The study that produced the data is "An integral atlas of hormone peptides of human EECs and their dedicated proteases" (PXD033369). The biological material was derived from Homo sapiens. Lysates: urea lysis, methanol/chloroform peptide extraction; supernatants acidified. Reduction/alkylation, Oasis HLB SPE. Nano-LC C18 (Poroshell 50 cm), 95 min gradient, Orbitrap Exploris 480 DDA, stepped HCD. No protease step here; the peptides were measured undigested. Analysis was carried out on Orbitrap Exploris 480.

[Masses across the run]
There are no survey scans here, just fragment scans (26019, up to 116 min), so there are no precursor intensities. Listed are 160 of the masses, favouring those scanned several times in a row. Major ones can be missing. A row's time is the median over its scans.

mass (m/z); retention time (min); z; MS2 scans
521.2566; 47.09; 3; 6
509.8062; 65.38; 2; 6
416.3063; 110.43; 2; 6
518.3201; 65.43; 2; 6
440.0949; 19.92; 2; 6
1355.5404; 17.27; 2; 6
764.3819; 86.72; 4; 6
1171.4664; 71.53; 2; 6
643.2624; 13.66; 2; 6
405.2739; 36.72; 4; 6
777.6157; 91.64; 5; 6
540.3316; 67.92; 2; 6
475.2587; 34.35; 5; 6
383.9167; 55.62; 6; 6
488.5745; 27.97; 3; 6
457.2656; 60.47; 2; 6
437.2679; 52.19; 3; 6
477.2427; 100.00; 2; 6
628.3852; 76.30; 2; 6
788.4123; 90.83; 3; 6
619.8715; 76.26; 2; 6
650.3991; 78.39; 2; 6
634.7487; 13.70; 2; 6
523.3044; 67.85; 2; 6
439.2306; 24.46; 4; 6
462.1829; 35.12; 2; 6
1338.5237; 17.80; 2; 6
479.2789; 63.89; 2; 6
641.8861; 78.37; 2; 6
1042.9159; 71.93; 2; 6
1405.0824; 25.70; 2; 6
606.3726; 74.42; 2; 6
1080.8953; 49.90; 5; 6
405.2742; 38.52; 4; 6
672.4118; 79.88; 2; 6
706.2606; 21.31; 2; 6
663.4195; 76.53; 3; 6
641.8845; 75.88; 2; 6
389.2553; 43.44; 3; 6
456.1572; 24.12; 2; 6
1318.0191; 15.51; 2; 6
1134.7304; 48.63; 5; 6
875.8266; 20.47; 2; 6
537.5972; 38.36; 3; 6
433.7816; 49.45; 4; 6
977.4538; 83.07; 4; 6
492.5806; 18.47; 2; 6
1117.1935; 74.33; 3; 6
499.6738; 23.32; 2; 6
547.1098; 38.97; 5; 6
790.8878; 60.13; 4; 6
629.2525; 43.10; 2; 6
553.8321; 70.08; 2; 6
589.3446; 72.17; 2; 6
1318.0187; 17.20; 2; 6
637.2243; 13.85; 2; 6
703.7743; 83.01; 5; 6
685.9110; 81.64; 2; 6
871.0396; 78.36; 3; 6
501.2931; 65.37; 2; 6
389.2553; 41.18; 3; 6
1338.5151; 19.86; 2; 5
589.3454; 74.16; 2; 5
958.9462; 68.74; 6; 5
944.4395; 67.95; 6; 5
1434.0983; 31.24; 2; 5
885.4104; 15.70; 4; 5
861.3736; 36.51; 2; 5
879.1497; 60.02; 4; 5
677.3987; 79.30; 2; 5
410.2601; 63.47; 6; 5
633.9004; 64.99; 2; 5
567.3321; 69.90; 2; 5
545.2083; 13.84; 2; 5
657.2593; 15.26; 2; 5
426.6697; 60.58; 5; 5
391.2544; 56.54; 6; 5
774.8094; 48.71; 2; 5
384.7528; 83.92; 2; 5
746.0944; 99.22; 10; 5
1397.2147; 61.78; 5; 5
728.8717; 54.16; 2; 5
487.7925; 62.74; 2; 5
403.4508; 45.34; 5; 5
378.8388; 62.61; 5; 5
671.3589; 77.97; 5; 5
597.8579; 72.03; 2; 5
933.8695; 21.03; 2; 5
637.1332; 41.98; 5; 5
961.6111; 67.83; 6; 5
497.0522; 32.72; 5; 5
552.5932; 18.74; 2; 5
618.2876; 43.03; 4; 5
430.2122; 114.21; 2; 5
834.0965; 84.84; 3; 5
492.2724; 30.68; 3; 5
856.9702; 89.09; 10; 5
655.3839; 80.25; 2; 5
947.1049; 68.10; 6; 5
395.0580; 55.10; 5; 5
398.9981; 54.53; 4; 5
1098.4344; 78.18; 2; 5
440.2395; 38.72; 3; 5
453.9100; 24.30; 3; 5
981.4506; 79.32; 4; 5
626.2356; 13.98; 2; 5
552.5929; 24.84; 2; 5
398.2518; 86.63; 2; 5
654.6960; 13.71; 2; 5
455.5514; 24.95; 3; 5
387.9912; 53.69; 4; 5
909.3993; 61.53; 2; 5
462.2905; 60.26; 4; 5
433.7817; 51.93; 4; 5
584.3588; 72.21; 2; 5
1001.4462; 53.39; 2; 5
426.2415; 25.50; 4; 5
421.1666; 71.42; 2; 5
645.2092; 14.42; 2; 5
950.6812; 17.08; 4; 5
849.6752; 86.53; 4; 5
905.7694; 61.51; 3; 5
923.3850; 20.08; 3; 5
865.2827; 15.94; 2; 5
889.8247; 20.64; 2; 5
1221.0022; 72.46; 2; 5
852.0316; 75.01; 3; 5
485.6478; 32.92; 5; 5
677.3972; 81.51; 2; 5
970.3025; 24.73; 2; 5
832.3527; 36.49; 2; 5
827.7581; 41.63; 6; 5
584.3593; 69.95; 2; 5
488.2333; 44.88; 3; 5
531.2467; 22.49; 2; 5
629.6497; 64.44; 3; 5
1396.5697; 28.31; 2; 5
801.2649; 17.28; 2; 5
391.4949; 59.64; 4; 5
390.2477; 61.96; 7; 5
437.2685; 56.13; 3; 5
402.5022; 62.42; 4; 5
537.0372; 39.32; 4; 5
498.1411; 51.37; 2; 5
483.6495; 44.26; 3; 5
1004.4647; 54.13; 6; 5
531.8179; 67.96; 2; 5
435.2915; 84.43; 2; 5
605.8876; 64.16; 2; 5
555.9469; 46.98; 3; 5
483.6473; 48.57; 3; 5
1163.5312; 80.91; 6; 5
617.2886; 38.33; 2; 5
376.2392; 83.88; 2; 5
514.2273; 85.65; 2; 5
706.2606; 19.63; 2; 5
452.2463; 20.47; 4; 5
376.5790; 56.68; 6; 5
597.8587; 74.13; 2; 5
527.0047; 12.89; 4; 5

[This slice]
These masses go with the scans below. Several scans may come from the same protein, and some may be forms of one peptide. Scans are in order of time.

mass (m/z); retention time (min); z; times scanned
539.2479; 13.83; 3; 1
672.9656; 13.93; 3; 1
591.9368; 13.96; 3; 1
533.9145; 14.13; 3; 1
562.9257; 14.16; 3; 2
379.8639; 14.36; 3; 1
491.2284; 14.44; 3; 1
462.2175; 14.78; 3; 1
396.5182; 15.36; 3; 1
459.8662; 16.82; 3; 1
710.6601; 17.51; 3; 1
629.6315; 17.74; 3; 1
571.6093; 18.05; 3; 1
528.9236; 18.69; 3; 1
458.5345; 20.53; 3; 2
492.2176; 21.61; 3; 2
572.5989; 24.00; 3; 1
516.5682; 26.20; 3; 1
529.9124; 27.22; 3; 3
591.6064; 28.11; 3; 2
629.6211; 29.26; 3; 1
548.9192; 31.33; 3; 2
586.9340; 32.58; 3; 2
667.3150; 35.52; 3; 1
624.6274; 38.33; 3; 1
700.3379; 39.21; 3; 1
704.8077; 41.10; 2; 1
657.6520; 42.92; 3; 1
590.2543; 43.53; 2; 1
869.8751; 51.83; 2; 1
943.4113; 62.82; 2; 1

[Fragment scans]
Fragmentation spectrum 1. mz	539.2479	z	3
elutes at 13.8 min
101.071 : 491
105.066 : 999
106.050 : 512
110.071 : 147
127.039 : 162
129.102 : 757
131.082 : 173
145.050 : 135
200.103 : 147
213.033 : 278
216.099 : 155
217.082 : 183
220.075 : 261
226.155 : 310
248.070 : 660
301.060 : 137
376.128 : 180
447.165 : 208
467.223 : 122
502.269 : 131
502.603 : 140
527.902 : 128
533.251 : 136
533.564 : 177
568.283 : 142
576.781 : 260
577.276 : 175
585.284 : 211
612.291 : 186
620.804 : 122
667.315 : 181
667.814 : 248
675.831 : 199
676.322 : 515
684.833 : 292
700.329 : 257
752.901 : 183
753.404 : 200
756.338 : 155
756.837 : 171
Top hit: SC[+57.0215]QAPKTFKSC[+57.0215]SQS
Confidence: fairly confident
Also possible: none in contention
From: Mucin-6 (MUC6, Q6W4X9)
Interpreted peaks:
- 248.07: b2
- 676.32: y12-NH3 2+
- 106.05: y1
- 101.07: Q immonium
- 226.16: internal-PK
- 684.83: y12 2+
- 220.08: a2
- 585.28: y10 2+
- 447.17: b4
- 675.83: y12-H2O 2+
- 612.29: y11-NH3 2+
- 217.08: y2-NH3
- 376.13: b3
- 216.10: y2-H2O
- 756.34: b7-NH3
- 200.10: internal-QA
- 568.28: b10 2+
- 620.80: y11 2+

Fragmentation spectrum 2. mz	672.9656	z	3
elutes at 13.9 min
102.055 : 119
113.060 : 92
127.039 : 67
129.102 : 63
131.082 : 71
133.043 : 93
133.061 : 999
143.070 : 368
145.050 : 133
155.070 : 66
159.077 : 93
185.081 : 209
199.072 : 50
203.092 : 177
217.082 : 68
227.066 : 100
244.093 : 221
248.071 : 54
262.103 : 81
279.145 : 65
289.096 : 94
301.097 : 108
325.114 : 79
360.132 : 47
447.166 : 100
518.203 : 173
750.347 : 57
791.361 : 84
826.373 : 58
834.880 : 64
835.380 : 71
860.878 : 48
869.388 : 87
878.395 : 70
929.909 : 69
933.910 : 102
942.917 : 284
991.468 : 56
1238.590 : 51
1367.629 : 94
Top hit: ASC[+57.0215]QAPKTFKSC[+57.0215]SQSSEN
Confidence: fairly confident
Also possible: none in contention
From: Mucin-6 (MUC6, Q6W4X9)
Interpreted peaks:
- 133.06: y1
- 942.92: b17 2+
- 244.09: y2-H2O
- 518.20: b5
- 102.06: E immonium
- 301.10: b3-H2O
- 933.91: b17-H2O 2+
- 447.17: b4
- 289.10: internal-C[+57.0215]Q
- 159.08: b2
- 133.04: C(cam) immonium
- 869.39: b16-H2O 2+
- 791.36: b14 2+
- 262.10: y2
- 131.08: a2
- 835.38: b15 2+ isotope
- 878.40: b16 2+
- 929.91: y16 2+
- 217.08: internal-SE
- 834.88: b15 2+
- 750.35: y13 2+
- 991.47: b9
- 248.07: internal-SC[+57.0215]
- 199.07: internal-SE-H2O
- 360.13: internal-C[+57.0215]QA

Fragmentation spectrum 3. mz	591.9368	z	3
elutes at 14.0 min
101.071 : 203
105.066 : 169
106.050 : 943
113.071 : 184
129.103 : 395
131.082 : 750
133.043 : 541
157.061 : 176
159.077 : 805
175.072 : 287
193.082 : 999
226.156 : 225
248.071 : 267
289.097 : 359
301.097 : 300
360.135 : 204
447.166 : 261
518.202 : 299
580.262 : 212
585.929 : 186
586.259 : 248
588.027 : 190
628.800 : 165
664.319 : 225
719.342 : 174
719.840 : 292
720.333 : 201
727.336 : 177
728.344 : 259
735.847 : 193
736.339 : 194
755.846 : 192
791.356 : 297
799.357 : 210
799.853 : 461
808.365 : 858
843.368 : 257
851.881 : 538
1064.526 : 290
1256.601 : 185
Against scan 2, the neutral mass is about 243.09 Da lighter. Recurring here: scan 2's b2, b4, b5 and b14 2+. Moved by the same mass, divided by the ion's charge: scan 2's y13 2+ to 628.80 (y11 2+ here), y16 2+ to 808.37 (y14 2+ here).
Top hit: ASC[+57.0215]QAPKTFKSC[+57.0215]SQSS
Confidence: confident
Also possible: none in contention
From: Mucin-6 (MUC6, Q6W4X9)
Interpreted peaks:
- 193.08: y2
- 106.05: y1
- 808.37: y14 2+
- 159.08: b2
- 131.08: a2
- 133.04: C(cam) immonium
- 851.88: y15 2+
- 799.85: y14-NH3 2+
- 289.10: internal-C[+57.0215]Q
- 301.10: b3-H2O
- 518.20: b5
- 791.36: b14 2+
- 719.84: y13-NH3 2+
- 175.07: y2-H2O
- 248.07: internal-SC[+57.0215]
- 447.17: b4
- 728.34: y13 2+
- 843.37: y15-NH3 2+
- 586.26: prec-NH3 3+
- 664.32: y12 2+
- 226.16: internal-PK
- 799.36: y14-H2O 2+
- 360.14: internal-C[+57.0215]QA
- 101.07: Q immonium
- 585.93: prec-H2O 3+
- 1256.60: y11
- 727.34: b13 2+
- 719.34: y13-H2O 2+
- 628.80: y11 2+

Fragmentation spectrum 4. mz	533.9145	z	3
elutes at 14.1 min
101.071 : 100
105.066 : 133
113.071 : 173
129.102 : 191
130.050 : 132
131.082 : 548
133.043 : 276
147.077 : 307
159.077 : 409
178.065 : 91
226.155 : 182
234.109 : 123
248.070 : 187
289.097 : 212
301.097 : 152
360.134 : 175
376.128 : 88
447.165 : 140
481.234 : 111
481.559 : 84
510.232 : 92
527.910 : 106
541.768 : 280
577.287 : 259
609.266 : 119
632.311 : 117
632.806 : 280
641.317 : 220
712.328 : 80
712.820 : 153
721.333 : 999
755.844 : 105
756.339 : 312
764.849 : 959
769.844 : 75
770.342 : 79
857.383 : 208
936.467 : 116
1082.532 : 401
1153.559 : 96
Relative to scan 3, the neutral mass is about 174.07 Da lighter. Shared peaks include scan 3's b2 and b4. Shifted by that mass, divided by the ion's charge: scan 3's y11 to 1082.53 (y9 here), y11 2+ to 541.77 (y9 2+ here), y12 2+ to 577.29 (y10 2+ here), y13 2+ to 641.32 (y11 2+ here), y14 2+ to 721.33 (y12 2+ here).
Top hit: ASC[+57.0215]QAPKTFKSC[+57.0215]SQ
Confidence: confident
Also possible: none in contention
From: Mucin-6 (MUC6, Q6W4X9)
Interpreted peaks:
- 721.33: y12 2+
- 764.85: y13 2+
- 131.08: a2
- 159.08: b2
- 1082.53: y9
- 756.34: y6
- 147.08: y1
- 541.77: y9 2+
- 632.81: y11-NH3 2+
- 133.04: C(cam) immonium
- 577.29: y10 2+
- 641.32: y11 2+
- 289.10: internal-C[+57.0215]Q
- 857.38: y7
- 248.07: internal-SC[+57.0215]
- 226.16: internal-PK
- 360.13: internal-C[+57.0215]QA
- 712.82: y12-NH3 2+
- 301.10: b3-H2O
- 447.17: b4
- 130.05: y1-NH3
- 234.11: y2
- 609.27: y5
- 632.31: y11-H2O 2+
- 527.91: prec-H2O 3+
- 755.84: y13-H2O 2+
- 101.07: Q immonium
- 1153.56: y10
- 510.23: y13 3+
- 376.13: y3-H2O
- 712.33: y12-H2O 2+

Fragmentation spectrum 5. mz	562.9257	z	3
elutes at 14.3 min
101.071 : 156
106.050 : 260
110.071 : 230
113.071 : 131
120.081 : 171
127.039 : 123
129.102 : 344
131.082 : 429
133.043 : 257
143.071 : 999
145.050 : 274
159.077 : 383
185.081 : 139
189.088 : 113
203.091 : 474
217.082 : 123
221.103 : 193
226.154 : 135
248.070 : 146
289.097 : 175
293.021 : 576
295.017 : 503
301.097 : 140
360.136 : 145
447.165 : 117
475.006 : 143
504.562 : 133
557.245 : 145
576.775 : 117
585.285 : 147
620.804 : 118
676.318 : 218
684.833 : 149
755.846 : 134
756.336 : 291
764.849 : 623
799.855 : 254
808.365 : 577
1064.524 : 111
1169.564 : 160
Relative to scan 1, this peptide measures about 71.03 Da heavier. Shared peaks include that scan's y1, y10 2+, y11 2+ and y12 2+. Moved by the same mass: scan 1's b3 to 447.17 (b4 here).
Top hit: ASC[+57.0215]QAPKTFKSC[+57.0215]SQS
Confidence: fairly confident
Also possible: none in contention
From: Mucin-6 (MUC6, Q6W4X9)
Interpreted peaks:
- 764.85: y13 2+
- 808.37: y14 2+
- 131.08: a2
- 159.08: b2
- 756.34: y13-NH3 2+
- 106.05: y1
- 133.04: C(cam) immonium
- 799.86: y14-NH3 2+
- 676.32: y12-NH3 2+
- 289.10: internal-C[+57.0215]Q
- 120.08: F immonium
- 1169.56: y10
- 101.07: Q immonium
- 684.83: y12 2+
- 585.29: y10 2+
- 248.07: internal-SC[+57.0215]
- 360.14: internal-C[+57.0215]QA
- 557.25: prec-NH3 3+
- 301.10: b3-H2O
- 226.15: internal-PK
- 755.85: y13-H2O 2+
- 217.08: y2-NH3
- 620.80: y11 2+
- 447.17: b4
- 576.78: y10-NH3 2+

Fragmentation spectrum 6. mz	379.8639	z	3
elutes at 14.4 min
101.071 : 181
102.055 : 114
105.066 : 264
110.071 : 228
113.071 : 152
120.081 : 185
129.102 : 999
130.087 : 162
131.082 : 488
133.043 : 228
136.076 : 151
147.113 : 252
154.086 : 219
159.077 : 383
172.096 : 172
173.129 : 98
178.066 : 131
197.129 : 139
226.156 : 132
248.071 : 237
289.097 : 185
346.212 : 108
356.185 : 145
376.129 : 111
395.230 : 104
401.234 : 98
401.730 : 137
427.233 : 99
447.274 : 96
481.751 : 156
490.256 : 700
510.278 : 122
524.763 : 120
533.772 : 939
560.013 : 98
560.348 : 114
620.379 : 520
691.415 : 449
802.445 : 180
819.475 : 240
Compared with scan 4, the neutral mass is about 462.15 Da lighter. Recurring here: scan 4's b2. Shifted by that mass, divided by the ion's charge: that scan's y5 to 147.11 (y1 here), y7 to 395.23 (y3 here), y9 to 620.38 (y5 here), y10 to 691.42 (y6 here), y10 2+ to 346.21 (y6 2+ here).
Top hit: ASC[+57.0215]QAPKTFK
Confidence: confident
Also possible: none in contention
From: Mucin-6 (MUC6, Q6W4X9)
Interpreted peaks:
- 129.10: y1-H2O
- 533.77: y9 2+
- 490.26: y8 2+
- 620.38: y5
- 131.08: a2
- 691.42: y6
- 159.08: b2
- 147.11: y1
- 819.48: y7
- 248.07: internal-SC[+57.0215]
- 133.04: C(cam) immonium
- 120.08: F immonium
- 289.10: internal-C[+57.0215]Q
- 101.07: Q immonium
- 802.45: y7-NH3
- 130.09: y1-NH3
- 356.19: y9 3+
- 401.73: y7-NH3 2+
- 226.16: internal-PK
- 524.76: y9-H2O 2+
- 376.13: internal-SC[+57.0215]Q
- 346.21: y6 2+
- 395.23: y3
- 401.23: y7-H2O 2+

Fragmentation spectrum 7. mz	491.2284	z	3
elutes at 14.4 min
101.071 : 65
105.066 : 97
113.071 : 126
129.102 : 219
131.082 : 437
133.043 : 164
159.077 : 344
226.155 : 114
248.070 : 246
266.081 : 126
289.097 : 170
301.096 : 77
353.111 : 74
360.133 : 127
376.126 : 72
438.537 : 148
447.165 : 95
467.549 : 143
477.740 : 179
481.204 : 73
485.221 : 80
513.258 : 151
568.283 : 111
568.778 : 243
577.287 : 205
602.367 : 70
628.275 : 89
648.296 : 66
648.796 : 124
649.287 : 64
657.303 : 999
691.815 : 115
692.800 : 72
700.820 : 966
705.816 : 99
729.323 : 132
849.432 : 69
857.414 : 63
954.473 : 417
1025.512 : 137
Compared with scan 4, the neutral mass is about 128.06 Da lighter. Shared peaks include scan 4's b2 and b4. Shifted by that mass, divided by the ion's charge: that scan's y5 to 481.20 (y4 here), y6 to 628.28 (y5 here), y7 to 729.32 (y6 here), y9 to 954.47 (y8 here), y9 2+ to 477.74 (y8 2+ here).
Top hit: ASC[+57.0215]QAPKTFKSC[+57.0215]S
Confidence: confident
Also possible: none in contention
From: Mucin-6 (MUC6, Q6W4X9)
Interpreted peaks:
- 657.30: y11 2+
- 700.82: y12 2+
- 131.08: a2
- 954.47: y8
- 159.08: b2
- 248.07: y2-H2O
- 568.78: y10-NH3 2+
- 577.29: y10 2+
- 477.74: y8 2+
- 289.10: internal-C[+57.0215]Q
- 133.04: C(cam) immonium
- 513.26: y9 2+
- 438.54: y11 3+
- 467.55: y12 3+
- 1025.51: y9
- 729.32: y6
- 360.13: internal-C[+57.0215]QA
- 266.08: y2
- 648.80: y11-NH3 2+
- 691.82: y12-H2O 2+
- 226.16: internal-PK
- 568.28: y10-H2O 2+
- 447.17: b4
- 628.28: y5
- 485.22: prec-H2O 3+
- 301.10: b3-H2O
- 353.11: y3
- 481.20: y4
- 376.13: internal-SC[+57.0215]Q
- 602.37: internal-PKTFK
- 648.30: y11-H2O 2+
- 101.07: Q immonium
- 857.41: y7

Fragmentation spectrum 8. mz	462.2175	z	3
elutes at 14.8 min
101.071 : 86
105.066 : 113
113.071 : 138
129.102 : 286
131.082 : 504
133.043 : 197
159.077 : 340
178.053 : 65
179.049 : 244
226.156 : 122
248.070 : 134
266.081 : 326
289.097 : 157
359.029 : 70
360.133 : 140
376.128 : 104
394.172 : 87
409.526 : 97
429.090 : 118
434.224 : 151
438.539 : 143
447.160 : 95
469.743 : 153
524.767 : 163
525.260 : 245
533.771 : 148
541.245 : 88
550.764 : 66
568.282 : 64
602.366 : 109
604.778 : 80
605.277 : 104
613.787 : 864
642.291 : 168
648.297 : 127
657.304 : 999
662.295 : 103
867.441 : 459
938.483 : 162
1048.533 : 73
Compared with scan 7, the neutral mass is about 87.03 Da lighter. Recurring here: scan 7's b2. Moved by the same mass: that scan's y2 to 179.05 (y1 here), y3 to 266.08 (y2 here), y4 to 394.17 (y3 here), y5 to 541.25 (y4 here), y6 to 642.29 (y5 here).
Top hit: ASC[+57.0215]QAPKTFKSC[+57.0215]
Confidence: confident
Also possible: none in contention
From: Mucin-6 (MUC6, Q6W4X9)
Interpreted peaks:
- 657.30: y11 2+
- 613.79: y10 2+
- 131.08: a2
- 867.44: y7
- 159.08: b2
- 266.08: y2
- 525.26: y9-NH3 2+
- 179.05: y1
- 133.04: C(cam) immonium
- 642.29: y5
- 524.77: y9-H2O 2+
- 938.48: y8
- 289.10: internal-C[+57.0215]Q
- 469.74: y8 2+
- 434.22: y7 2+
- 533.77: y9 2+
- 438.54: y11 3+
- 360.13: internal-C[+57.0215]QA
- 248.07: y2-H2O
- 648.30: y11-H2O 2+
- 226.16: internal-PK
- 602.37: internal-PKTFK
- 605.28: y10-NH3 2+
- 376.13: internal-SC[+57.0215]Q
- 409.53: y10 3+
- 541.25: y4
- 394.17: y3
- 101.07: Q immonium
- 604.78: y10-H2O 2+
- 1048.53: y9-H2O

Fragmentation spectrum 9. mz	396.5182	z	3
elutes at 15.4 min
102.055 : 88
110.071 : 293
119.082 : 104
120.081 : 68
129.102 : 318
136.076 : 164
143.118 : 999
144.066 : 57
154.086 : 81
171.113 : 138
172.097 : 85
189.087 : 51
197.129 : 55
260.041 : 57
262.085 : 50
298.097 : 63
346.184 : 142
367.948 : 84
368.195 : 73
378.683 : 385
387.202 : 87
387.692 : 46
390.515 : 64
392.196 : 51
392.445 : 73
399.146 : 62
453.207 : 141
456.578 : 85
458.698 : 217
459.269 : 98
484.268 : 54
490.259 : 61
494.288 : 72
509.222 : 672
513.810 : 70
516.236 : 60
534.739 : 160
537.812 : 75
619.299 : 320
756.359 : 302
Top hit: GITC[+57.0215]HC[+57.0215]INGR
Confidence: confident
Also possible: none in contention
From: Mucin-6 (MUC6, Q6W4X9)
Interpreted peaks:
- 143.12: a2
- 509.22: y8 2+
- 378.68: y6 2+
- 619.30: y5
- 756.36: y6
- 110.07: H immonium
- 458.70: y7 2+
- 346.18: y3
- 171.11: b2
- 459.27: y4
- 390.52: prec-H2O 3+
- 298.10: internal-C[+57.0215]H
- 399.15: internal-TC[+57.0215]H
- 262.09: internal-TC[+57.0215]

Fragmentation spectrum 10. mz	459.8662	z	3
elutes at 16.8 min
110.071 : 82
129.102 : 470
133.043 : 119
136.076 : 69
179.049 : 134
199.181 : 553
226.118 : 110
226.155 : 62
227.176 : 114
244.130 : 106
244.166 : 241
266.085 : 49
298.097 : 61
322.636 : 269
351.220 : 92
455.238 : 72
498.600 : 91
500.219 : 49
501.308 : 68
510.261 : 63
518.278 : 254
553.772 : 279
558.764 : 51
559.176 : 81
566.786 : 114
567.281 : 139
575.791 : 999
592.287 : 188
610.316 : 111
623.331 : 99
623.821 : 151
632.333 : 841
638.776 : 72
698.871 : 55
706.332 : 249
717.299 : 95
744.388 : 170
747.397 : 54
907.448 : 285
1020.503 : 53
Top hit: TC[+57.0215]HC[+57.0215]INGRLSC[+57.0215]
Confidence: fairly confident
Also possible: none in contention
From: Mucin-6 (MUC6, Q6W4X9)
Interpreted peaks:
- 706.33: y6
- 592.29: y5
- 179.05: y1
- 133.04: C(cam) immonium
- 110.07: H immonium
- 559.18: b4
- 638.78: y10 2+
- 558.76: y9 2+
- 266.09: y2
- 500.22: b8 2+

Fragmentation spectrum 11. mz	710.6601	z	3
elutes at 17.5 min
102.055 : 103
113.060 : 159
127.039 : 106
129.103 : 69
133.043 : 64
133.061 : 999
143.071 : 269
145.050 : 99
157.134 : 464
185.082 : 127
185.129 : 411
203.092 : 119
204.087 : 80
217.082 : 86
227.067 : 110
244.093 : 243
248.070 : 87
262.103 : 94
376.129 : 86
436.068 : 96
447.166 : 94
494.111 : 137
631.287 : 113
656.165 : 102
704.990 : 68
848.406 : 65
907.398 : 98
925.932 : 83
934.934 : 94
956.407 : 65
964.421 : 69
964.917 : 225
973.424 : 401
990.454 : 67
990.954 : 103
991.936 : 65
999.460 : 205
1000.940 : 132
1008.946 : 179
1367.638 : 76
Relative to scan 2, this peptide measures about 113.08 Da heavier. Shared peaks include that scan's y1 and y2. Shifted by that mass, divided by the ion's charge: scan 2's b5 to 631.29 (b6 here), b16 2+ to 934.93 (b17 2+ here), b17 2+ to 999.46 (b18 2+ here).
Top hit: LASC[+57.0215]QAPKTFKSC[+57.0215]SQSSEN
Confidence: fairly confident
Also possible: none in contention
From: Mucin-6 (MUC6, Q6W4X9)
Interpreted peaks:
- 133.06: y1
- 157.13: a2
- 185.13: b2
- 973.42: y17 2+
- 244.09: y2-H2O
- 964.92: y17-NH3 2+
- 999.46: b18 2+
- 1008.95: y18 2+
- 631.29: b6
- 102.06: E immonium
- 990.95: b18-NH3 2+
- 262.10: y2
- 447.17: internal-ASC[+57.0215]Q
- 934.93: b17 2+
- 248.07: internal-SC[+57.0215]
- 217.08: internal-SE
- 376.13: internal-SC[+57.0215]Q
- 925.93: b17-H2O 2+
- 964.42: y17-H2O 2+
- 704.99: prec-NH3 3+
- 990.45: b18-H2O 2+
- 133.04: C(cam) immonium

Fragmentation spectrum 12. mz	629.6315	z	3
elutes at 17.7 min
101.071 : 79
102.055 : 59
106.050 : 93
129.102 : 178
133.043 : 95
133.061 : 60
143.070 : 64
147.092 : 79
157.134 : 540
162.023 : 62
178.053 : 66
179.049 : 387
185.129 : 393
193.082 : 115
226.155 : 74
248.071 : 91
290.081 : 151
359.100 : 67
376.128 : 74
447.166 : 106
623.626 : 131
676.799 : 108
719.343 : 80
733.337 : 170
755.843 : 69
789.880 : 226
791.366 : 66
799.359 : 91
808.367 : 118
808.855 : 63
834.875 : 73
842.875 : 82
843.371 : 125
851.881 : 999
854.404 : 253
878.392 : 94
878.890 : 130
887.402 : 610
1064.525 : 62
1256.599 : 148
Against scan 3, this peptide measures about 113.08 Da heavier. The peaks in common include that scan's y1, y2, y11, y14 2+ and y15 2+.
Top hit: LASC[+57.0215]QAPKTFKSC[+57.0215]SQSS
Confidence: fairly confident
Also possible: none in contention
From: Mucin-6 (MUC6, Q6W4X9)
Interpreted peaks:
- 851.88: y15 2+
- 887.40: y16 2+
- 157.13: a2
- 185.13: b2
- 1256.60: y11
- 623.63: prec-H2O 3+
- 878.89: y16-NH3 2+
- 843.37: y15-NH3 2+
- 808.37: y14 2+
- 193.08: y2
- 447.17: internal-ASC[+57.0215]Q
- 133.04: C(cam) immonium
- 878.39: y16-H2O 2+
- 106.05: y1
- 799.36: y14-H2O 2+
- 248.07: internal-SC[+57.0215]
- 842.88: y15-H2O 2+
- 719.34: y13-H2O 2+
- 101.07: Q immonium
- 376.13: internal-SC[+57.0215]Q
- 226.16: internal-PK

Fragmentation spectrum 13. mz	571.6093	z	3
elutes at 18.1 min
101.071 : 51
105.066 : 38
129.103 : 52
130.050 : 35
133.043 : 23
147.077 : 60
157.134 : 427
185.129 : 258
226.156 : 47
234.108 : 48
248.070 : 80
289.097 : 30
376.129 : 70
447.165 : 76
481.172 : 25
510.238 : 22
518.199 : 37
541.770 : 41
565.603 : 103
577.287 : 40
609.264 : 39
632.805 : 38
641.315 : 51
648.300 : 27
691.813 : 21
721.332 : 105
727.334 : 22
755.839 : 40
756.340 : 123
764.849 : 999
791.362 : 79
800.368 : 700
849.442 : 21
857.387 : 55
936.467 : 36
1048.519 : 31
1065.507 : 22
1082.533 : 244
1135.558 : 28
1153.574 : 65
Compared with scan 4, this peptide measures about 113.08 Da heavier. The peaks in common include scan 4's y9, y9 2+, y10, y10 2+, y11 2+, y12 2+, y13 2+ and y13 3+.
Top hit: LASC[+57.0215]QAPKTFKSC[+57.0215]SQ
Confidence: confident
Also possible: none in contention
From: Mucin-6 (MUC6, Q6W4X9)
Interpreted peaks:
- 764.85: y13 2+
- 800.37: y14 2+
- 157.13: a2
- 185.13: b2
- 1082.53: y9
- 756.34: y6
- 721.33: y12 2+
- 565.60: prec-H2O 3+
- 248.07: internal-SC[+57.0215]
- 791.36: y14-H2O 2+
- 447.17: internal-ASC[+57.0215]Q
- 376.13: y3-H2O
- 1153.57: y10
- 147.08: y1
- 857.39: y7
- 641.32: y11 2+
- 101.07: Q immonium
- 234.11: y2
- 226.16: internal-PK
- 541.77: y9 2+
- 577.29: y10 2+
- 755.84: y13-H2O 2+
- 609.26: y5
- 632.81: y11-NH3 2+
- 130.05: y1-NH3
- 289.10: internal-C[+57.0215]Q
- 1135.56: y10-H2O
- 481.17: y4
- 133.04: C(cam) immonium
- 1065.51: y9-NH3
- 510.24: y13 3+

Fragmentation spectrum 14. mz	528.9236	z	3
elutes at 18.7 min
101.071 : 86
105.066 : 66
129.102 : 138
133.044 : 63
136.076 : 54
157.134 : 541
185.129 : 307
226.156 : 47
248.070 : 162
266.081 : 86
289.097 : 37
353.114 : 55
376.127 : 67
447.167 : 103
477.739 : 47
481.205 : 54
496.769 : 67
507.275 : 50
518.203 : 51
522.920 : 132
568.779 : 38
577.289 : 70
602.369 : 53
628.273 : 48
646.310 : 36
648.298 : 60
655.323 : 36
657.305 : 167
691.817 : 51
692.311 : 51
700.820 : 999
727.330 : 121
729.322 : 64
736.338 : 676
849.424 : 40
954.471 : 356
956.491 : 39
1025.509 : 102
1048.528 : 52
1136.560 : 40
Against scan 7, this peptide measures about 113.09 Da heavier. Recurring here: that scan's y5, y6, y8, y8 2+, y9, y10 2+, y11 2+ and y12 2+.
Top hit: LASC[+57.0215]QAPKTFKSC[+57.0215]S
Confidence: confident
Also possible: none in contention
From: Mucin-6 (MUC6, Q6W4X9)
Interpreted peaks:
- 700.82: y12 2+
- 736.34: y13 2+
- 157.13: a2
- 954.47: y8
- 185.13: b2
- 657.31: y11 2+
- 248.07: y2-H2O
- 522.92: prec-H2O 3+
- 727.33: y13-H2O 2+
- 447.17: internal-ASC[+57.0215]Q
- 1025.51: y9
- 101.07: Q immonium
- 266.08: y2
- 577.29: y10 2+
- 376.13: internal-SC[+57.0215]Q
- 729.32: y6
- 133.04: C(cam) immonium
- 648.30: y11-H2O 2+
- 353.11: y3
- 481.21: y4
- 602.37: internal-PKTFK
- 692.31: y12-NH3 2+
- 691.82: y12-H2O 2+
- 628.27: y5
- 226.16: internal-PK
- 477.74: y8 2+
- 568.78: y10-NH3 2+
- 289.10: internal-C[+57.0215]Q

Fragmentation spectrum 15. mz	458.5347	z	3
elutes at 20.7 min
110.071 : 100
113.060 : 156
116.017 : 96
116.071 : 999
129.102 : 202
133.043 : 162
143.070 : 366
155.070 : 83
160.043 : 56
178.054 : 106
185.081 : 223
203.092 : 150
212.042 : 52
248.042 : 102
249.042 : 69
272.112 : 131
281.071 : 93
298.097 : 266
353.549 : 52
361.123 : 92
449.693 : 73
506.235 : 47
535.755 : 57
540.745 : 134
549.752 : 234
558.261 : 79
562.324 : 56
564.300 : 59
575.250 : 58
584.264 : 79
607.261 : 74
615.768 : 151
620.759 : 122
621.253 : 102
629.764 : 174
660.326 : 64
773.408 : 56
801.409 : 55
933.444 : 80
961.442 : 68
Top hit: C[+57.0215]HC[+57.0215]INGRLSC[+57.0215]P
Confidence: confident
Also possible: none in contention
From: Mucin-6 (MUC6, Q6W4X9)
Interpreted peaks:
- 116.07: y1
- 298.10: b2
- 549.75: b9 2+
- 629.76: b10 2+
- 133.04: a1
- 540.75: b9-H2O 2+
- 620.76: b10-H2O 2+
- 621.25: b10-NH3 2+
- 110.07: H immonium
- 449.69: b7 2+
- 506.24: b8 2+

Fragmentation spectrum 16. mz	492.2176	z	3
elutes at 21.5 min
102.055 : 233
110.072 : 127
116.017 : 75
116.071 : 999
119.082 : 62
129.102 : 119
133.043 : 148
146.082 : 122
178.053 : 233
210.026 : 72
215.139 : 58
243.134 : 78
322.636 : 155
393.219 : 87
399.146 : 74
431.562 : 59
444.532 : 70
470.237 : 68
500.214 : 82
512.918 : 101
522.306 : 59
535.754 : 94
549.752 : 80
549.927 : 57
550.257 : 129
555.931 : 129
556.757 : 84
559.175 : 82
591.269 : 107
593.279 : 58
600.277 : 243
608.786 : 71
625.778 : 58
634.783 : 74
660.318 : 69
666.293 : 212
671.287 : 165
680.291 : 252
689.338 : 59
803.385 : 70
Compared with scan 10, the neutral mass is about 97.05 Da heavier. The peaks in common include scan 10's b4 and b8 2+. Moved by the same mass: that scan's y5 to 689.34 (y6 here), y6 to 803.39 (y7 here).
Top hit: TC[+57.0215]HC[+57.0215]INGRLSC[+57.0215]P
Confidence: confident
Also possible: none in contention
From: Mucin-6 (MUC6, Q6W4X9)
Interpreted peaks:
- 116.07: y1
- 680.29: b11 2+
- 600.28: b10 2+
- 671.29: b11-H2O 2+
- 133.04: C(cam) immonium
- 110.07: H immonium
- 591.27: b10-H2O 2+
- 556.76: b9 2+
- 559.18: b4
- 500.21: b8 2+
- 399.15: b3
- 803.39: y7
- 689.34: y6

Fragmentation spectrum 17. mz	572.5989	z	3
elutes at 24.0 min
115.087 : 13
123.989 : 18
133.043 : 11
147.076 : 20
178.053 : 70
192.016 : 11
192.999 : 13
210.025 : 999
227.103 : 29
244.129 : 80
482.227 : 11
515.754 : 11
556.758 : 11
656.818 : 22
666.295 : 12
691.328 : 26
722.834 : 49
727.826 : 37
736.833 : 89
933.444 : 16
Top hit: ITC[+57.0215]HC[+57.0215]INGRLSC[+57.0215]PQ
Confidence: fairly confident
Also possible: none in contention
From: Mucin-6 (MUC6, Q6W4X9)
Interpreted peaks:
- 736.83: b12 2+
- 244.13: y2
- 727.83: b12-H2O 2+
- 227.10: y2-NH3
- 656.82: b11 2+
- 147.08: y1
- 556.76: b9 2+
- 133.04: C(cam) immonium

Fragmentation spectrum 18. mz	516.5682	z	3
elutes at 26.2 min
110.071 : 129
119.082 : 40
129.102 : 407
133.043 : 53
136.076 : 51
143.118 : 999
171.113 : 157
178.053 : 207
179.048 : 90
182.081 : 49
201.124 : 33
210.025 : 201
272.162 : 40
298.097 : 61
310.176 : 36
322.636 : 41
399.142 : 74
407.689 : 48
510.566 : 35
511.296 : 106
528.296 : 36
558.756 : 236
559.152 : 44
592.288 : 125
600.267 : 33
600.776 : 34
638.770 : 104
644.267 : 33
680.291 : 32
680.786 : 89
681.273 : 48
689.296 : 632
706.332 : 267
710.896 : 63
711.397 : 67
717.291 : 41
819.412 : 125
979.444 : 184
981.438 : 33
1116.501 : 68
Relative to scan 10, the neutral mass is about 170.11 Da heavier. Recurring here: scan 10's y1, y5, y6, y9 2+ and y10 2+.
Top hit: GITC[+57.0215]HC[+57.0215]INGRLSC[+57.0215]
Confidence: confident
Also possible: none in contention
From: Mucin-6 (MUC6, Q6W4X9)
Interpreted peaks:
- 143.12: a2
- 689.30: y11 2+
- 706.33: y6
- 558.76: y9 2+
- 979.44: y8
- 171.11: b2
- 110.07: H immonium
- 819.41: y7
- 592.29: y5
- 638.77: y10 2+
- 179.05: y1
- 680.79: y11-NH3 2+
- 399.14: internal-TC[+57.0215]H
- 1116.50: y9
- 298.10: internal-C[+57.0215]H
- 133.04: C(cam) immonium
- 272.16: b3
- 510.57: prec-H2O 3+
- 201.12: internal-LS
- 680.29: y11-H2O 2+

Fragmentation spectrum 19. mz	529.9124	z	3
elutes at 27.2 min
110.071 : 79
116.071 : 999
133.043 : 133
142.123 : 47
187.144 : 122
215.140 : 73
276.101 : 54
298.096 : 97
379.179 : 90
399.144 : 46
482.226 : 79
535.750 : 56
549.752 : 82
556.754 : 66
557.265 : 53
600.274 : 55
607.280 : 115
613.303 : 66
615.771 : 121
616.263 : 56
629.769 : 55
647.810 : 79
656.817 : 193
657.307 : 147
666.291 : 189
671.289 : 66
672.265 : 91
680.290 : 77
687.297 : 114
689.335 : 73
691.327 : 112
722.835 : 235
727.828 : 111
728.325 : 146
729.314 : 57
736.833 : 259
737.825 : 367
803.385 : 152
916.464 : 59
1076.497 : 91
Compared with scan 16, this peptide measures about 113.08 Da heavier. The peaks in common include scan 16's y1, y6 and y7. Shifted by that mass, divided by the ion's charge: that scan's b4 to 672.27 (b5 here), b8 2+ to 556.75 (b9 2+ here), b9 2+ to 613.30 (b10 2+ here), b10 2+ to 656.82 (b11 2+ here), b11 2+ to 736.83 (b12 2+ here).
Top hit: ITC[+57.0215]HC[+57.0215]INGRLSC[+57.0215]P
Confidence: confident
Also possible: none in contention
From: Mucin-6 (MUC6, Q6W4X9)
Interpreted peaks:
- 116.07: y1
- 737.83: y12 2+
- 736.83: b12 2+
- 656.82: b11 2+
- 803.39: y7
- 728.33: b12-NH3 2+
- 133.04: C(cam) immonium
- 187.14: a2
- 607.28: y10 2+
- 687.30: y11 2+
- 727.83: b12-H2O 2+
- 298.10: internal-C[+57.0215]H
- 1076.50: y9
- 672.27: b5
- 647.81: b11-H2O 2+
- 110.07: H immonium
- 689.34: y6
- 215.14: b2
- 556.75: b9 2+
- 613.30: b10 2+
- 916.46: y8
- 729.31: y12-NH3 2+
- 276.10: y2
- 399.14: internal-TC[+57.0215]H

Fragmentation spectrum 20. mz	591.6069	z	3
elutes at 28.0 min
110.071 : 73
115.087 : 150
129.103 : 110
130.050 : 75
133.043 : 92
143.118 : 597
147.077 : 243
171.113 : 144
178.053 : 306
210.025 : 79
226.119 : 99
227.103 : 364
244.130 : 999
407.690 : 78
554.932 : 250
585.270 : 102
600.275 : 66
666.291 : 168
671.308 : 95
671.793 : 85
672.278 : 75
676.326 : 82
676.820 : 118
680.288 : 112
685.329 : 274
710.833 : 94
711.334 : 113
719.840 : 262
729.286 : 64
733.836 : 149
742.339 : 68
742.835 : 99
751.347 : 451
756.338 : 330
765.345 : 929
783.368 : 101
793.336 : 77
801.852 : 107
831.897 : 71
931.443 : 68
Relative to scan 17, this peptide measures about 57.02 Da heavier. Shared peaks include scan 17's y1 and y2. Moved by the same mass, divided by the ion's charge: that scan's b9 2+ to 585.27 (b10 2+ here), b11 2+ to 685.33 (b12 2+ here), b12 2+ to 765.35 (b13 2+ here).
Top hit: GITC[+57.0215]HC[+57.0215]INGRLSC[+57.0215]PQ
Confidence: confident
Also possible: none in contention
From: Mucin-6 (MUC6, Q6W4X9)
Interpreted peaks:
- 244.13: y2
- 765.35: b13 2+
- 143.12: a2
- 227.10: y2-NH3
- 756.34: b13-H2O 2+
- 685.33: b12 2+
- 147.08: y1
- 171.11: b2
- 676.82: b12-NH3 2+
- 801.85: y13 2+
- 585.27: b10 2+
- 226.12: y2-H2O
- 671.31: y11 2+
- 133.04: C(cam) immonium
- 676.33: b12-H2O 2+
- 793.34: y13-NH3 2+
- 130.05: y1-NH3
- 110.07: H immonium
- 931.44: y8
- 729.29: b6

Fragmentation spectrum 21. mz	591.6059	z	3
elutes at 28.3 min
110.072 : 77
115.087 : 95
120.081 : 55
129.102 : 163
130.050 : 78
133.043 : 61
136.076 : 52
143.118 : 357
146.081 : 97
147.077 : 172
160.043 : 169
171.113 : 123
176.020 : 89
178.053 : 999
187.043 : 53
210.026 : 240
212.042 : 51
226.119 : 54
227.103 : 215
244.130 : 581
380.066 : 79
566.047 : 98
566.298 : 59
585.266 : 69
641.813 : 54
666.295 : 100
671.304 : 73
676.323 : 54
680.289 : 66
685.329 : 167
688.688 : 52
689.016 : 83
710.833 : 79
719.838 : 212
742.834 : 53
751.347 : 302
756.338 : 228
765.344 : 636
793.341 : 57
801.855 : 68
The same precursor as scan 20 and at about the same time. Recurring here: that scan's b2, b10 2+, b12 2+, b13 2+, y1, y2 and y13 2+.
Top hit: GITC[+57.0215]HC[+57.0215]INGRLSC[+57.0215]PQ
Confidence: confident
Also possible: none in contention
From: Mucin-6 (MUC6, Q6W4X9)
Interpreted peaks:
- 765.34: b13 2+
- 244.13: y2
- 143.12: a2
- 756.34: b13-H2O 2+
- 227.10: y2-NH3
- 147.08: y1
- 685.33: b12 2+
- 171.11: b2
- 130.05: y1-NH3
- 110.07: H immonium
- 585.27: b10 2+
- 801.86: y13 2+
- 133.04: C(cam) immonium
- 793.34: y13-NH3 2+
- 641.81: b11 2+
- 226.12: y2-H2O
- 676.32: b12-H2O 2+

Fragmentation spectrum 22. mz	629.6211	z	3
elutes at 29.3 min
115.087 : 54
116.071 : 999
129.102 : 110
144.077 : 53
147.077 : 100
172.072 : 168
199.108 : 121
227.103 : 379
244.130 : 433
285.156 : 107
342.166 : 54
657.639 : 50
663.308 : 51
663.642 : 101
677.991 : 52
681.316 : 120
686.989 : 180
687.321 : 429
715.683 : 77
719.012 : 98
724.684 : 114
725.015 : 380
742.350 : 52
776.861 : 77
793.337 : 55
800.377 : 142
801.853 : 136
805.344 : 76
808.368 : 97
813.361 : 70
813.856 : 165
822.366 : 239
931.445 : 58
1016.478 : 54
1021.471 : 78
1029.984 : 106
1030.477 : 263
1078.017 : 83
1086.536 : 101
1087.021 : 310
Compared with scan 20, this peptide measures about 114.04 Da heavier. Recurring here: scan 20's y1, y2, y8 and y13 2+. Moved by the same mass, divided by the ion's charge: that scan's b2 to 285.16 (b3 here), b12 2+ to 742.35 (b13 2+ here), b13 2+ to 822.37 (b14 2+ here).
Top hit: NGITC[+57.0215]HC[+57.0215]INGRLSC[+57.0215]PQ
Confidence: fairly confident
Also possible: none in contention
From: Mucin-6 (MUC6, Q6W4X9)
Interpreted peaks:
- 244.13: y2
- 227.10: y2-NH3
- 822.37: b14 2+
- 172.07: b2
- 813.86: b14-NH3 2+
- 800.38: y7-NH3
- 801.85: y13 2+
- 285.16: b3
- 147.08: y1
- 813.36: b14-H2O 2+
- 931.45: y8
- 793.34: y13-NH3 2+
- 144.08: a2
- 742.35: b13 2+

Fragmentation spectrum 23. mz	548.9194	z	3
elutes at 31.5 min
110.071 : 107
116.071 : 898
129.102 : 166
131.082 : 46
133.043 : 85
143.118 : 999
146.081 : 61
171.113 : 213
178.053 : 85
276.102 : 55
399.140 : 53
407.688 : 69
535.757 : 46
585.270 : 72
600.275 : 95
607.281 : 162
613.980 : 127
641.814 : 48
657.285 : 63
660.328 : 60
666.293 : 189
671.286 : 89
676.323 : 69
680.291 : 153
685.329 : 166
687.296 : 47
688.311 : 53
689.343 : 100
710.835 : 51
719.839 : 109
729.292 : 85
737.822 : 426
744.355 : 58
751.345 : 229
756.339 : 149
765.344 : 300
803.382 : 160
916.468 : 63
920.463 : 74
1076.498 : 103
Relative to scan 19, this peptide measures about 57.02 Da heavier. Recurring here: scan 19's y2, y6, y7, y8, y9, y10 2+, y11 2+ and y12 2+. Shifted by that mass, divided by the ion's charge: that scan's b9 2+ to 585.27 (b10 2+ here), b10 2+ to 641.81 (b11 2+ here), b11 2+ to 685.33 (b12 2+ here), b12 2+ to 765.34 (b13 2+ here).
Top hit: GITC[+57.0215]HC[+57.0215]INGRLSC[+57.0215]P
Confidence: confident
Also possible: none in contention
From: Mucin-6 (MUC6, Q6W4X9)
Interpreted peaks:
- 143.12: a2
- 116.07: y1
- 737.82: y12 2+
- 765.34: b13 2+
- 171.11: b2
- 685.33: b12 2+
- 607.28: y10 2+
- 803.38: y7
- 756.34: b13-H2O 2+
- 110.07: H immonium
- 1076.50: y9
- 689.34: y6
- 133.04: C(cam) immonium
- 585.27: b10 2+
- 676.32: b12-H2O 2+
- 916.47: y8
- 276.10: y2
- 641.81: b11 2+
- 687.30: y11 2+

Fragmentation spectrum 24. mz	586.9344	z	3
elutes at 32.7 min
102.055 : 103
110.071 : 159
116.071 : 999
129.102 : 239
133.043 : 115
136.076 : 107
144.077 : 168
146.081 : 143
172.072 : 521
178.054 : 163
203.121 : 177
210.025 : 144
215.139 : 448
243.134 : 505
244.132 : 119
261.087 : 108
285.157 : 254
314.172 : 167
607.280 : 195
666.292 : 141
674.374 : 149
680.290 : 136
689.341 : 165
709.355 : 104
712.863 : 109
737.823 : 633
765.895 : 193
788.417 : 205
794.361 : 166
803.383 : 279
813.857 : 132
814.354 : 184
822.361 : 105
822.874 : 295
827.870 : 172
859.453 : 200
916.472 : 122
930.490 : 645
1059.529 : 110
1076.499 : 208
Against scan 23, the neutral mass is about 114.04 Da heavier. The peaks in common include scan 23's y1, y6, y7, y8, y9, y10 2+ and y12 2+. Shifted by that mass, divided by the ion's charge: scan 23's b2 to 285.16 (b3 here), b13 2+ to 822.36 (b14 2+ here).
Top hit: NGITC[+57.0215]HC[+57.0215]INGRLSC[+57.0215]P
Confidence: confident
Also possible: none in contention
From: Mucin-6 (MUC6, Q6W4X9)
Interpreted peaks:
- 116.07: y1
- 737.82: y12 2+
- 172.07: b2
- 215.14: internal-IT
- 822.87: y14 2+
- 803.38: y7
- 285.16: b3
- 1076.50: y9
- 607.28: y10 2+
- 814.35: y14-NH3 2+
- 144.08: a2
- 794.36: y13 2+
- 689.34: y6
- 110.07: H immonium
- 813.86: b14-NH3 2+
- 916.47: y8
- 133.04: C(cam) immonium
- 822.36: b14 2+

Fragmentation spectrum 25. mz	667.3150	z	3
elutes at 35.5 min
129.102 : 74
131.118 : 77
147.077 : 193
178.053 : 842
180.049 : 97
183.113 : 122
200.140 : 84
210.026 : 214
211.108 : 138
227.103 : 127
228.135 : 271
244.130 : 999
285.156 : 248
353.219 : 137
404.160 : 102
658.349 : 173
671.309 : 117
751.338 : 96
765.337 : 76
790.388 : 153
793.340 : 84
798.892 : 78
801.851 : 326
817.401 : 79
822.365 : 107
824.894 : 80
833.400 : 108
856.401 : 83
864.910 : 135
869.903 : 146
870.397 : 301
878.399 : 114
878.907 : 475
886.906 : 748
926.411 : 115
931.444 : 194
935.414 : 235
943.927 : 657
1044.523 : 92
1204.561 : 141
Compared with scan 22, the neutral mass is about 113.08 Da heavier. Shared peaks include that scan's y1, y2, y8 and y13 2+. Shifted by that mass, divided by the ion's charge: scan 22's b2 to 285.16 (b3 here), b13 2+ to 798.89 (b14 2+ here), b14 2+ to 878.91 (b15 2+ here).
Top hit: INGITC[+57.0215]HC[+57.0215]INGRLSC[+57.0215]PQ
Confidence: confident
Also possible: none in contention
From: Mucin-6 (MUC6, Q6W4X9)
Interpreted peaks:
- 244.13: y2
- 886.91: y15 2+
- 943.93: y16 2+
- 878.91: b15 2+
- 801.85: y13 2+
- 870.40: b15-NH3 2+
- 228.14: b2
- 285.16: b3
- 935.41: y16-NH3 2+
- 931.44: y8
- 147.08: y1
- 869.90: b15-H2O 2+
- 1204.56: y10
- 211.11: b2-NH3
- 227.10: y2-NH3
- 671.31: y11 2+
- 878.40: y15-NH3 2+
- 404.16: y3
- 1044.52: y9
- 793.34: y13-NH3 2+
- 200.14: a2
- 817.40: y7
- 798.89: b14 2+

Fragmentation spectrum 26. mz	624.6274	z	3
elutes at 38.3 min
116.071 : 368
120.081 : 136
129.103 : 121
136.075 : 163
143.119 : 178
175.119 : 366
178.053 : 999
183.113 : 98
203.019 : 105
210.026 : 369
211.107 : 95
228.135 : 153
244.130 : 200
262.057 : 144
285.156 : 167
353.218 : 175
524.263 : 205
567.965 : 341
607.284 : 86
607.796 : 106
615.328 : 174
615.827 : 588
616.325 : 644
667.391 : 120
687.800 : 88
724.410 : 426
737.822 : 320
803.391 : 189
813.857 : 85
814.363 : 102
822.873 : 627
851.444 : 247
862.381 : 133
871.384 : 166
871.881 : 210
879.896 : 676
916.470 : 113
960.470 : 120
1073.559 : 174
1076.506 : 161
Compared with scan 24, the neutral mass is about 113.08 Da heavier. The peaks in common include scan 24's y1, y7, y8, y9, y10 2+, y12 2+ and y14 2+. Moved by the same mass: that scan's b2 to 285.16 (b3 here).
Top hit: INGITC[+57.0215]HC[+57.0215]INGRLSC[+57.0215]P
Confidence: confident
Also possible: none in contention
From: Mucin-6 (MUC6, Q6W4X9)
Interpreted peaks:
- 879.90: y15 2+
- 822.87: y14 2+
- 116.07: y1
- 737.82: y12 2+
- 871.88: y15-NH3 2+ isotope
- 803.39: y7
- 285.16: b3
- 871.38: y15-NH3 2+
- 1076.51: y9
- 228.14: b2
- 916.47: y8
- 814.36: y14-NH3 2+
- 211.11: b2-NH3
- 607.28: y10 2+

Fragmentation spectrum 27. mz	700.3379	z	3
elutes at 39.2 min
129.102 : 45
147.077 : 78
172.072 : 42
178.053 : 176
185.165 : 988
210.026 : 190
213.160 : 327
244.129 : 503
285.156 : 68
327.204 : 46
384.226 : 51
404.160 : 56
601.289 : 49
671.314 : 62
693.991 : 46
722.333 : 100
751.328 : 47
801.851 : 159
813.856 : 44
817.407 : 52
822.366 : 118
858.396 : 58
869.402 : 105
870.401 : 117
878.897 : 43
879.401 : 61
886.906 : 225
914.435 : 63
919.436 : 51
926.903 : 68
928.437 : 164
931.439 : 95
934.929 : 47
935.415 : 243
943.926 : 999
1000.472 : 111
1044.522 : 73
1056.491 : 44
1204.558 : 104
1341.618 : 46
Compared with scan 25, the neutral mass is about 99.07 Da heavier. Recurring here: scan 25's y7, y8, y9, y10, y11 2+, y13 2+, y15 2+ and y16 2+. Shifted by that mass, divided by the ion's charge: that scan's b2 to 327.20 (b3 here), b3 to 384.23 (b4 here), b15 2+ to 928.44 (b16 2+ here).
Top hit: VINGITC[+57.0215]HC[+57.0215]INGRLSC[+57.0215]PQ
Confidence: confident
Also possible: none in contention
From: Mucin-6 (MUC6, Q6W4X9)
Interpreted peaks:
- 943.93: y16 2+
- 185.17: a2
- 244.13: y2
- 213.16: b2
- 935.42: y16-NH3 2+
- 886.91: y15 2+
- 928.44: b16 2+
- 801.85: y13 2+
- 1000.47: y17 2+
- 1204.56: y10
- 931.44: y8
- 147.08: y1
- 1044.52: y9
- 285.16: internal-ING
- 671.31: y11 2+
- 858.40: y14 2+
- 404.16: y3
- 817.41: y7
- 919.44: b16-H2O 2+
- 384.23: b4
- 934.93: y16-H2O 2+
- 751.33: y12 2+
- 327.20: b3
- 1341.62: y11
- 172.07: internal-NG

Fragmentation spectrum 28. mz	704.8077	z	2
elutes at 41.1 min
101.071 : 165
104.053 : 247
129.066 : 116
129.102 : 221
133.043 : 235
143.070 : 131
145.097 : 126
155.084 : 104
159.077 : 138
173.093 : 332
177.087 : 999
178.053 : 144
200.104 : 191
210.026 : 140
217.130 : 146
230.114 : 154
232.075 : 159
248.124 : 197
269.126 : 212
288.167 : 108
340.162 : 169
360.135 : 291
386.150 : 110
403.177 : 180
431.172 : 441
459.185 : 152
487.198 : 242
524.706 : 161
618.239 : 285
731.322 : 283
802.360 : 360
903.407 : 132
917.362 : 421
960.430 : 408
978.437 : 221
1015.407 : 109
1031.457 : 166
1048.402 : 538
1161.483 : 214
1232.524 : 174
Top hit: GAAC[+57.0215]APTC[+57.0215]QMLATG
Confidence: confident
Also possible: none in contention
From: Mucin-6 (MUC6, Q6W4X9)
Interpreted peaks:
- 177.09: y2
- 1048.40: b10
- 431.17: b5
- 917.36: b9
- 960.43: y9-H2O
- 173.09: internal-AT
- 360.14: b4
- 618.24: internal-PTC[+57.0215]QM
- 731.32: internal-PTC[+57.0215]QML
- 104.05: M immonium
- 487.20: internal-PTC[+57.0215]Q
- 133.04: C(cam) immonium
- 978.44: y9
- 1161.48: b11
- 248.12: y3
- 200.10: b3
- 403.18: a5
- 1232.52: b12
- 1031.46: y10-H2O
- 101.07: a2
- 232.08: internal-AC[+57.0215]
- 230.11: y3-H2O
- 159.08: y2-H2O
- 145.10: internal-AT-CO
- 129.07: b2

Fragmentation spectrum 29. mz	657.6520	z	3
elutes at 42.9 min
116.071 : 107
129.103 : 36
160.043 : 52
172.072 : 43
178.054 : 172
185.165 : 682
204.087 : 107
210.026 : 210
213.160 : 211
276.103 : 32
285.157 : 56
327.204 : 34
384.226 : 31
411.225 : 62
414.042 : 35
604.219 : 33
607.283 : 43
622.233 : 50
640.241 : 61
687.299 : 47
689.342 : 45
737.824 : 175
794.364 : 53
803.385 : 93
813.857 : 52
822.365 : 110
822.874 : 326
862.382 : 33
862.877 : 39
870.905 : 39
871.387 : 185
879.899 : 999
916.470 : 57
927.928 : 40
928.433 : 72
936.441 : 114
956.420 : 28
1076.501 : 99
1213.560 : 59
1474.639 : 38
Compared with scan 26, this peptide measures about 99.07 Da heavier. The peaks in common include scan 26's y1, y7, y8, y9, y10 2+, y12 2+, y14 2+ and y15 2+. Moved by the same mass: scan 26's b2 to 327.20 (b3 here), b3 to 384.23 (b4 here).
Top hit: VINGITC[+57.0215]HC[+57.0215]INGRLSC[+57.0215]P
Confidence: confident
Also possible: none in contention
From: Mucin-6 (MUC6, Q6W4X9)
Interpreted peaks:
- 879.90: y15 2+
- 185.17: a2
- 822.87: y14 2+
- 213.16: b2
- 871.39: y15-NH3 2+
- 737.82: y12 2+
- 936.44: y16 2+
- 116.07: y1
- 1076.50: y9
- 803.39: y7
- 928.43: y16-NH3 2+ isotope
- 1213.56: y10
- 916.47: y8
- 285.16: internal-ING
- 794.36: y13 2+
- 687.30: y11 2+
- 689.34: y6
- 172.07: internal-NG
- 607.28: y10 2+
- 927.93: y16-NH3 2+
- 1474.64: y12
- 327.20: b3
- 276.10: y2
- 384.23: b4

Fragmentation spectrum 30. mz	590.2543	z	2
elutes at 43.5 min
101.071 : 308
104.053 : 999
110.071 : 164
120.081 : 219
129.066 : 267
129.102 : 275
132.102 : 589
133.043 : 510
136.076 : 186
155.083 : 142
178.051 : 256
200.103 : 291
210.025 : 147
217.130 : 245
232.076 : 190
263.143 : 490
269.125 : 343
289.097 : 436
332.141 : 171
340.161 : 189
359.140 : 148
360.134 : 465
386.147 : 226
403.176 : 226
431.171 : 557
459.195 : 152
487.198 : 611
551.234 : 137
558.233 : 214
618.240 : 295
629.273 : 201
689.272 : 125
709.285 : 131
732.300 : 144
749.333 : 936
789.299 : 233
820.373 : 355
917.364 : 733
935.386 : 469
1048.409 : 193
Compared with scan 28, the neutral mass is about 229.11 Da lighter. Shared peaks include scan 28's b2, b3, b4, b5, b9 and b10. Shifted by that mass: scan 28's y9 to 749.33 (y6 here).
Top hit: GAAC[+57.0215]APTC[+57.0215]QML
Confidence: confident
Also possible: none in contention
From: Mucin-6 (MUC6, Q6W4X9)
Interpreted peaks:
- 104.05: M immonium
- 749.33: y6
- 917.36: b9
- 487.20: internal-PTC[+57.0215]Q
- 132.10: y1
- 431.17: b5
- 133.04: C(cam) immonium
- 263.14: y2
- 360.13: b4
- 289.10: internal-C[+57.0215]Q
- 820.37: y7
- 101.07: a2
- 618.24: internal-PTC[+57.0215]QM
- 200.10: b3
- 129.07: b2
- 789.30: b8
- 403.18: a5
- 629.27: b7
- 1048.41: b10
- 232.08: internal-AC[+57.0215]
- 332.14: a4
- 359.14: internal-PTC[+57.0215]
- 732.30: y6-NH3
- 551.23: y4

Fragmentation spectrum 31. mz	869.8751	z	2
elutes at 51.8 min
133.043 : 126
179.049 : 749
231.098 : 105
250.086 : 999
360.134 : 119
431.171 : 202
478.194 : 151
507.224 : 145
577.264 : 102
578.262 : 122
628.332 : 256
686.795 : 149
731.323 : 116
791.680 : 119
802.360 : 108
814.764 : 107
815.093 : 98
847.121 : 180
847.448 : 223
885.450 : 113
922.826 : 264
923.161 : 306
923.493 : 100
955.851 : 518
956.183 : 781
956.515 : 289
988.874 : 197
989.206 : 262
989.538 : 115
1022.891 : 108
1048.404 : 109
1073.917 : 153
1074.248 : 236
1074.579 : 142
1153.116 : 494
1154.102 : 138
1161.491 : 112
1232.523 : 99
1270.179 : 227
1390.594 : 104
Relative to scan 28, this peptide measures about 330.13 Da heavier. The peaks in common include scan 28's b4, b5, b10, b11 and b12. Shifted by that mass: that scan's y2 to 507.22 (y5 here), y3 to 578.26 (y6 here).
Top hit: GAAC[+57.0215]APTC[+57.0215]QMLATGVAC[+57.0215]
Confidence: confident
Also possible: none in contention
From: Mucin-6 (MUC6, Q6W4X9)
Interpreted peaks:
- 250.09: y2
- 179.05: y1
- 431.17: b5
- 507.22: y5
- 133.04: C(cam) immonium
- 578.26: y6
- 360.13: b4
- 731.32: internal-PTC[+57.0215]QML
- 1161.49: b11
- 1048.40: b10
- 1390.59: b14
- 1232.52: b12

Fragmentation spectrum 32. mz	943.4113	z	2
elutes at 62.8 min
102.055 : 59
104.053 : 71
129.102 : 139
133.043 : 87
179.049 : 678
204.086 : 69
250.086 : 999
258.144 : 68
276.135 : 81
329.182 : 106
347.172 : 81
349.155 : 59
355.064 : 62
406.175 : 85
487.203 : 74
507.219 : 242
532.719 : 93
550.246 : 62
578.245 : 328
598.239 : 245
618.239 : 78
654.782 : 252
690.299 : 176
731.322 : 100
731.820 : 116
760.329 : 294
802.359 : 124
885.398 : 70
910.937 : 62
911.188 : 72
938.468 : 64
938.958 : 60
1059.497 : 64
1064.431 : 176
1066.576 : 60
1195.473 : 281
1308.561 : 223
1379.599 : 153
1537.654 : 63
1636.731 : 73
Against scan 31, this peptide measures about 147.07 Da heavier. Recurring here: that scan's y1, y2 and y5. Shifted by that mass: scan 31's b5 to 578.25 (b6 here), b10 to 1195.47 (b11 here), b11 to 1308.56 (b12 here), b12 to 1379.60 (b13 here), b14 to 1537.65 (b15 here).
Top hit: FGAAC[+57.0215]APTC[+57.0215]QMLATGVAC[+57.0215]
Confidence: confident
Also possible: none in contention
From: Mucin-6 (MUC6, Q6W4X9)
Interpreted peaks:
- 250.09: y2
- 179.05: y1
- 578.25: b6
- 1195.47: b11
- 507.22: y5
- 1308.56: b12
- 1064.43: b10
- 1379.60: b13
- 329.18: internal-ATGV
- 731.32: internal-PTC[+57.0215]QML
- 133.04: C(cam) immonium
- 406.18: y4
- 276.14: b3
- 347.17: b4
- 618.24: internal-PTC[+57.0215]QM
- 1636.73: b16
- 104.05: M immonium
- 258.14: internal-TGV
- 1537.65: b15
- 550.25: a6
- 349.16: y3

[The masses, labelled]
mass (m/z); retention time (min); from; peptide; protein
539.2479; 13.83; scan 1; SC[+57.0215]QAPKTFKSC[+57.0215]SQS; MUC6
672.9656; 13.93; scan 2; ASC[+57.0215]QAPKTFKSC[+57.0215]SQSSEN; MUC6
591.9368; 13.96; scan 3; ASC[+57.0215]QAPKTFKSC[+57.0215]SQSS; MUC6
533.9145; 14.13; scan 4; ASC[+57.0215]QAPKTFKSC[+57.0215]SQ; MUC6
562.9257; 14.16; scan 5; ASC[+57.0215]QAPKTFKSC[+57.0215]SQS; MUC6
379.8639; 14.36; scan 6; ASC[+57.0215]QAPKTFK; MUC6
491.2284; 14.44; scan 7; ASC[+57.0215]QAPKTFKSC[+57.0215]S; MUC6
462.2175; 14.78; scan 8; ASC[+57.0215]QAPKTFKSC[+57.0215]; MUC6
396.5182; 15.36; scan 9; GITC[+57.0215]HC[+57.0215]INGR; MUC6
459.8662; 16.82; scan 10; TC[+57.0215]HC[+57.0215]INGRLSC[+57.0215]; MUC6
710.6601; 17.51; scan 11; LASC[+57.0215]QAPKTFKSC[+57.0215]SQSSEN; MUC6
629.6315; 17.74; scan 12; LASC[+57.0215]QAPKTFKSC[+57.0215]SQSS; MUC6
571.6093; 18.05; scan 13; LASC[+57.0215]QAPKTFKSC[+57.0215]SQ; MUC6
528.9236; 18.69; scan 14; LASC[+57.0215]QAPKTFKSC[+57.0215]S; MUC6
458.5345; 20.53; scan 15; C[+57.0215]HC[+57.0215]INGRLSC[+57.0215]P; MUC6
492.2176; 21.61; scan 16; TC[+57.0215]HC[+57.0215]INGRLSC[+57.0215]P; MUC6
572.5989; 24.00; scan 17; ITC[+57.0215]HC[+57.0215]INGRLSC[+57.0215]PQ; MUC6
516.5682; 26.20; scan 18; GITC[+57.0215]HC[+57.0215]INGRLSC[+57.0215]; MUC6
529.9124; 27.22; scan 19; ITC[+57.0215]HC[+57.0215]INGRLSC[+57.0215]P; MUC6
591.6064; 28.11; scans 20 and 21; GITC[+57.0215]HC[+57.0215]INGRLSC[+57.0215]PQ; MUC6
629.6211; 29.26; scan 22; NGITC[+57.0215]HC[+57.0215]INGRLSC[+57.0215]PQ; MUC6
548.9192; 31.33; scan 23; GITC[+57.0215]HC[+57.0215]INGRLSC[+57.0215]P; MUC6
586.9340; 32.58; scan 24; NGITC[+57.0215]HC[+57.0215]INGRLSC[+57.0215]P; MUC6
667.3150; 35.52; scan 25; INGITC[+57.0215]HC[+57.0215]INGRLSC[+57.0215]PQ; MUC6
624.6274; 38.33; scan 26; INGITC[+57.0215]HC[+57.0215]INGRLSC[+57.0215]P; MUC6
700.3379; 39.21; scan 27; VINGITC[+57.0215]HC[+57.0215]INGRLSC[+57.0215]PQ; MUC6
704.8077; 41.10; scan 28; GAAC[+57.0215]APTC[+57.0215]QMLATG; MUC6
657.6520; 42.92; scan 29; VINGITC[+57.0215]HC[+57.0215]INGRLSC[+57.0215]P; MUC6
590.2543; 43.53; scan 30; GAAC[+57.0215]APTC[+57.0215]QML; MUC6
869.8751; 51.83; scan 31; GAAC[+57.0215]APTC[+57.0215]QMLATGVAC[+57.0215]; MUC6
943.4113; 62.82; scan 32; FGAAC[+57.0215]APTC[+57.0215]QMLATGVAC[+57.0215]; MUC6

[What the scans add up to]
- Scans 1, 2, 3, 4, 5, 6, 7, 8, 9, 10, 11, 12, 13, 14, 15, 16, 17, 18, 19, 20, 21, 22, 23, 24, 25, 26, 27, 28, 29, 30, 31 and 32: 31 peptides of Mucin-6 (MUC6, Q6W4X9). These scans cover residues 738-755, 761-779 and 781-798 of its 2439 residues.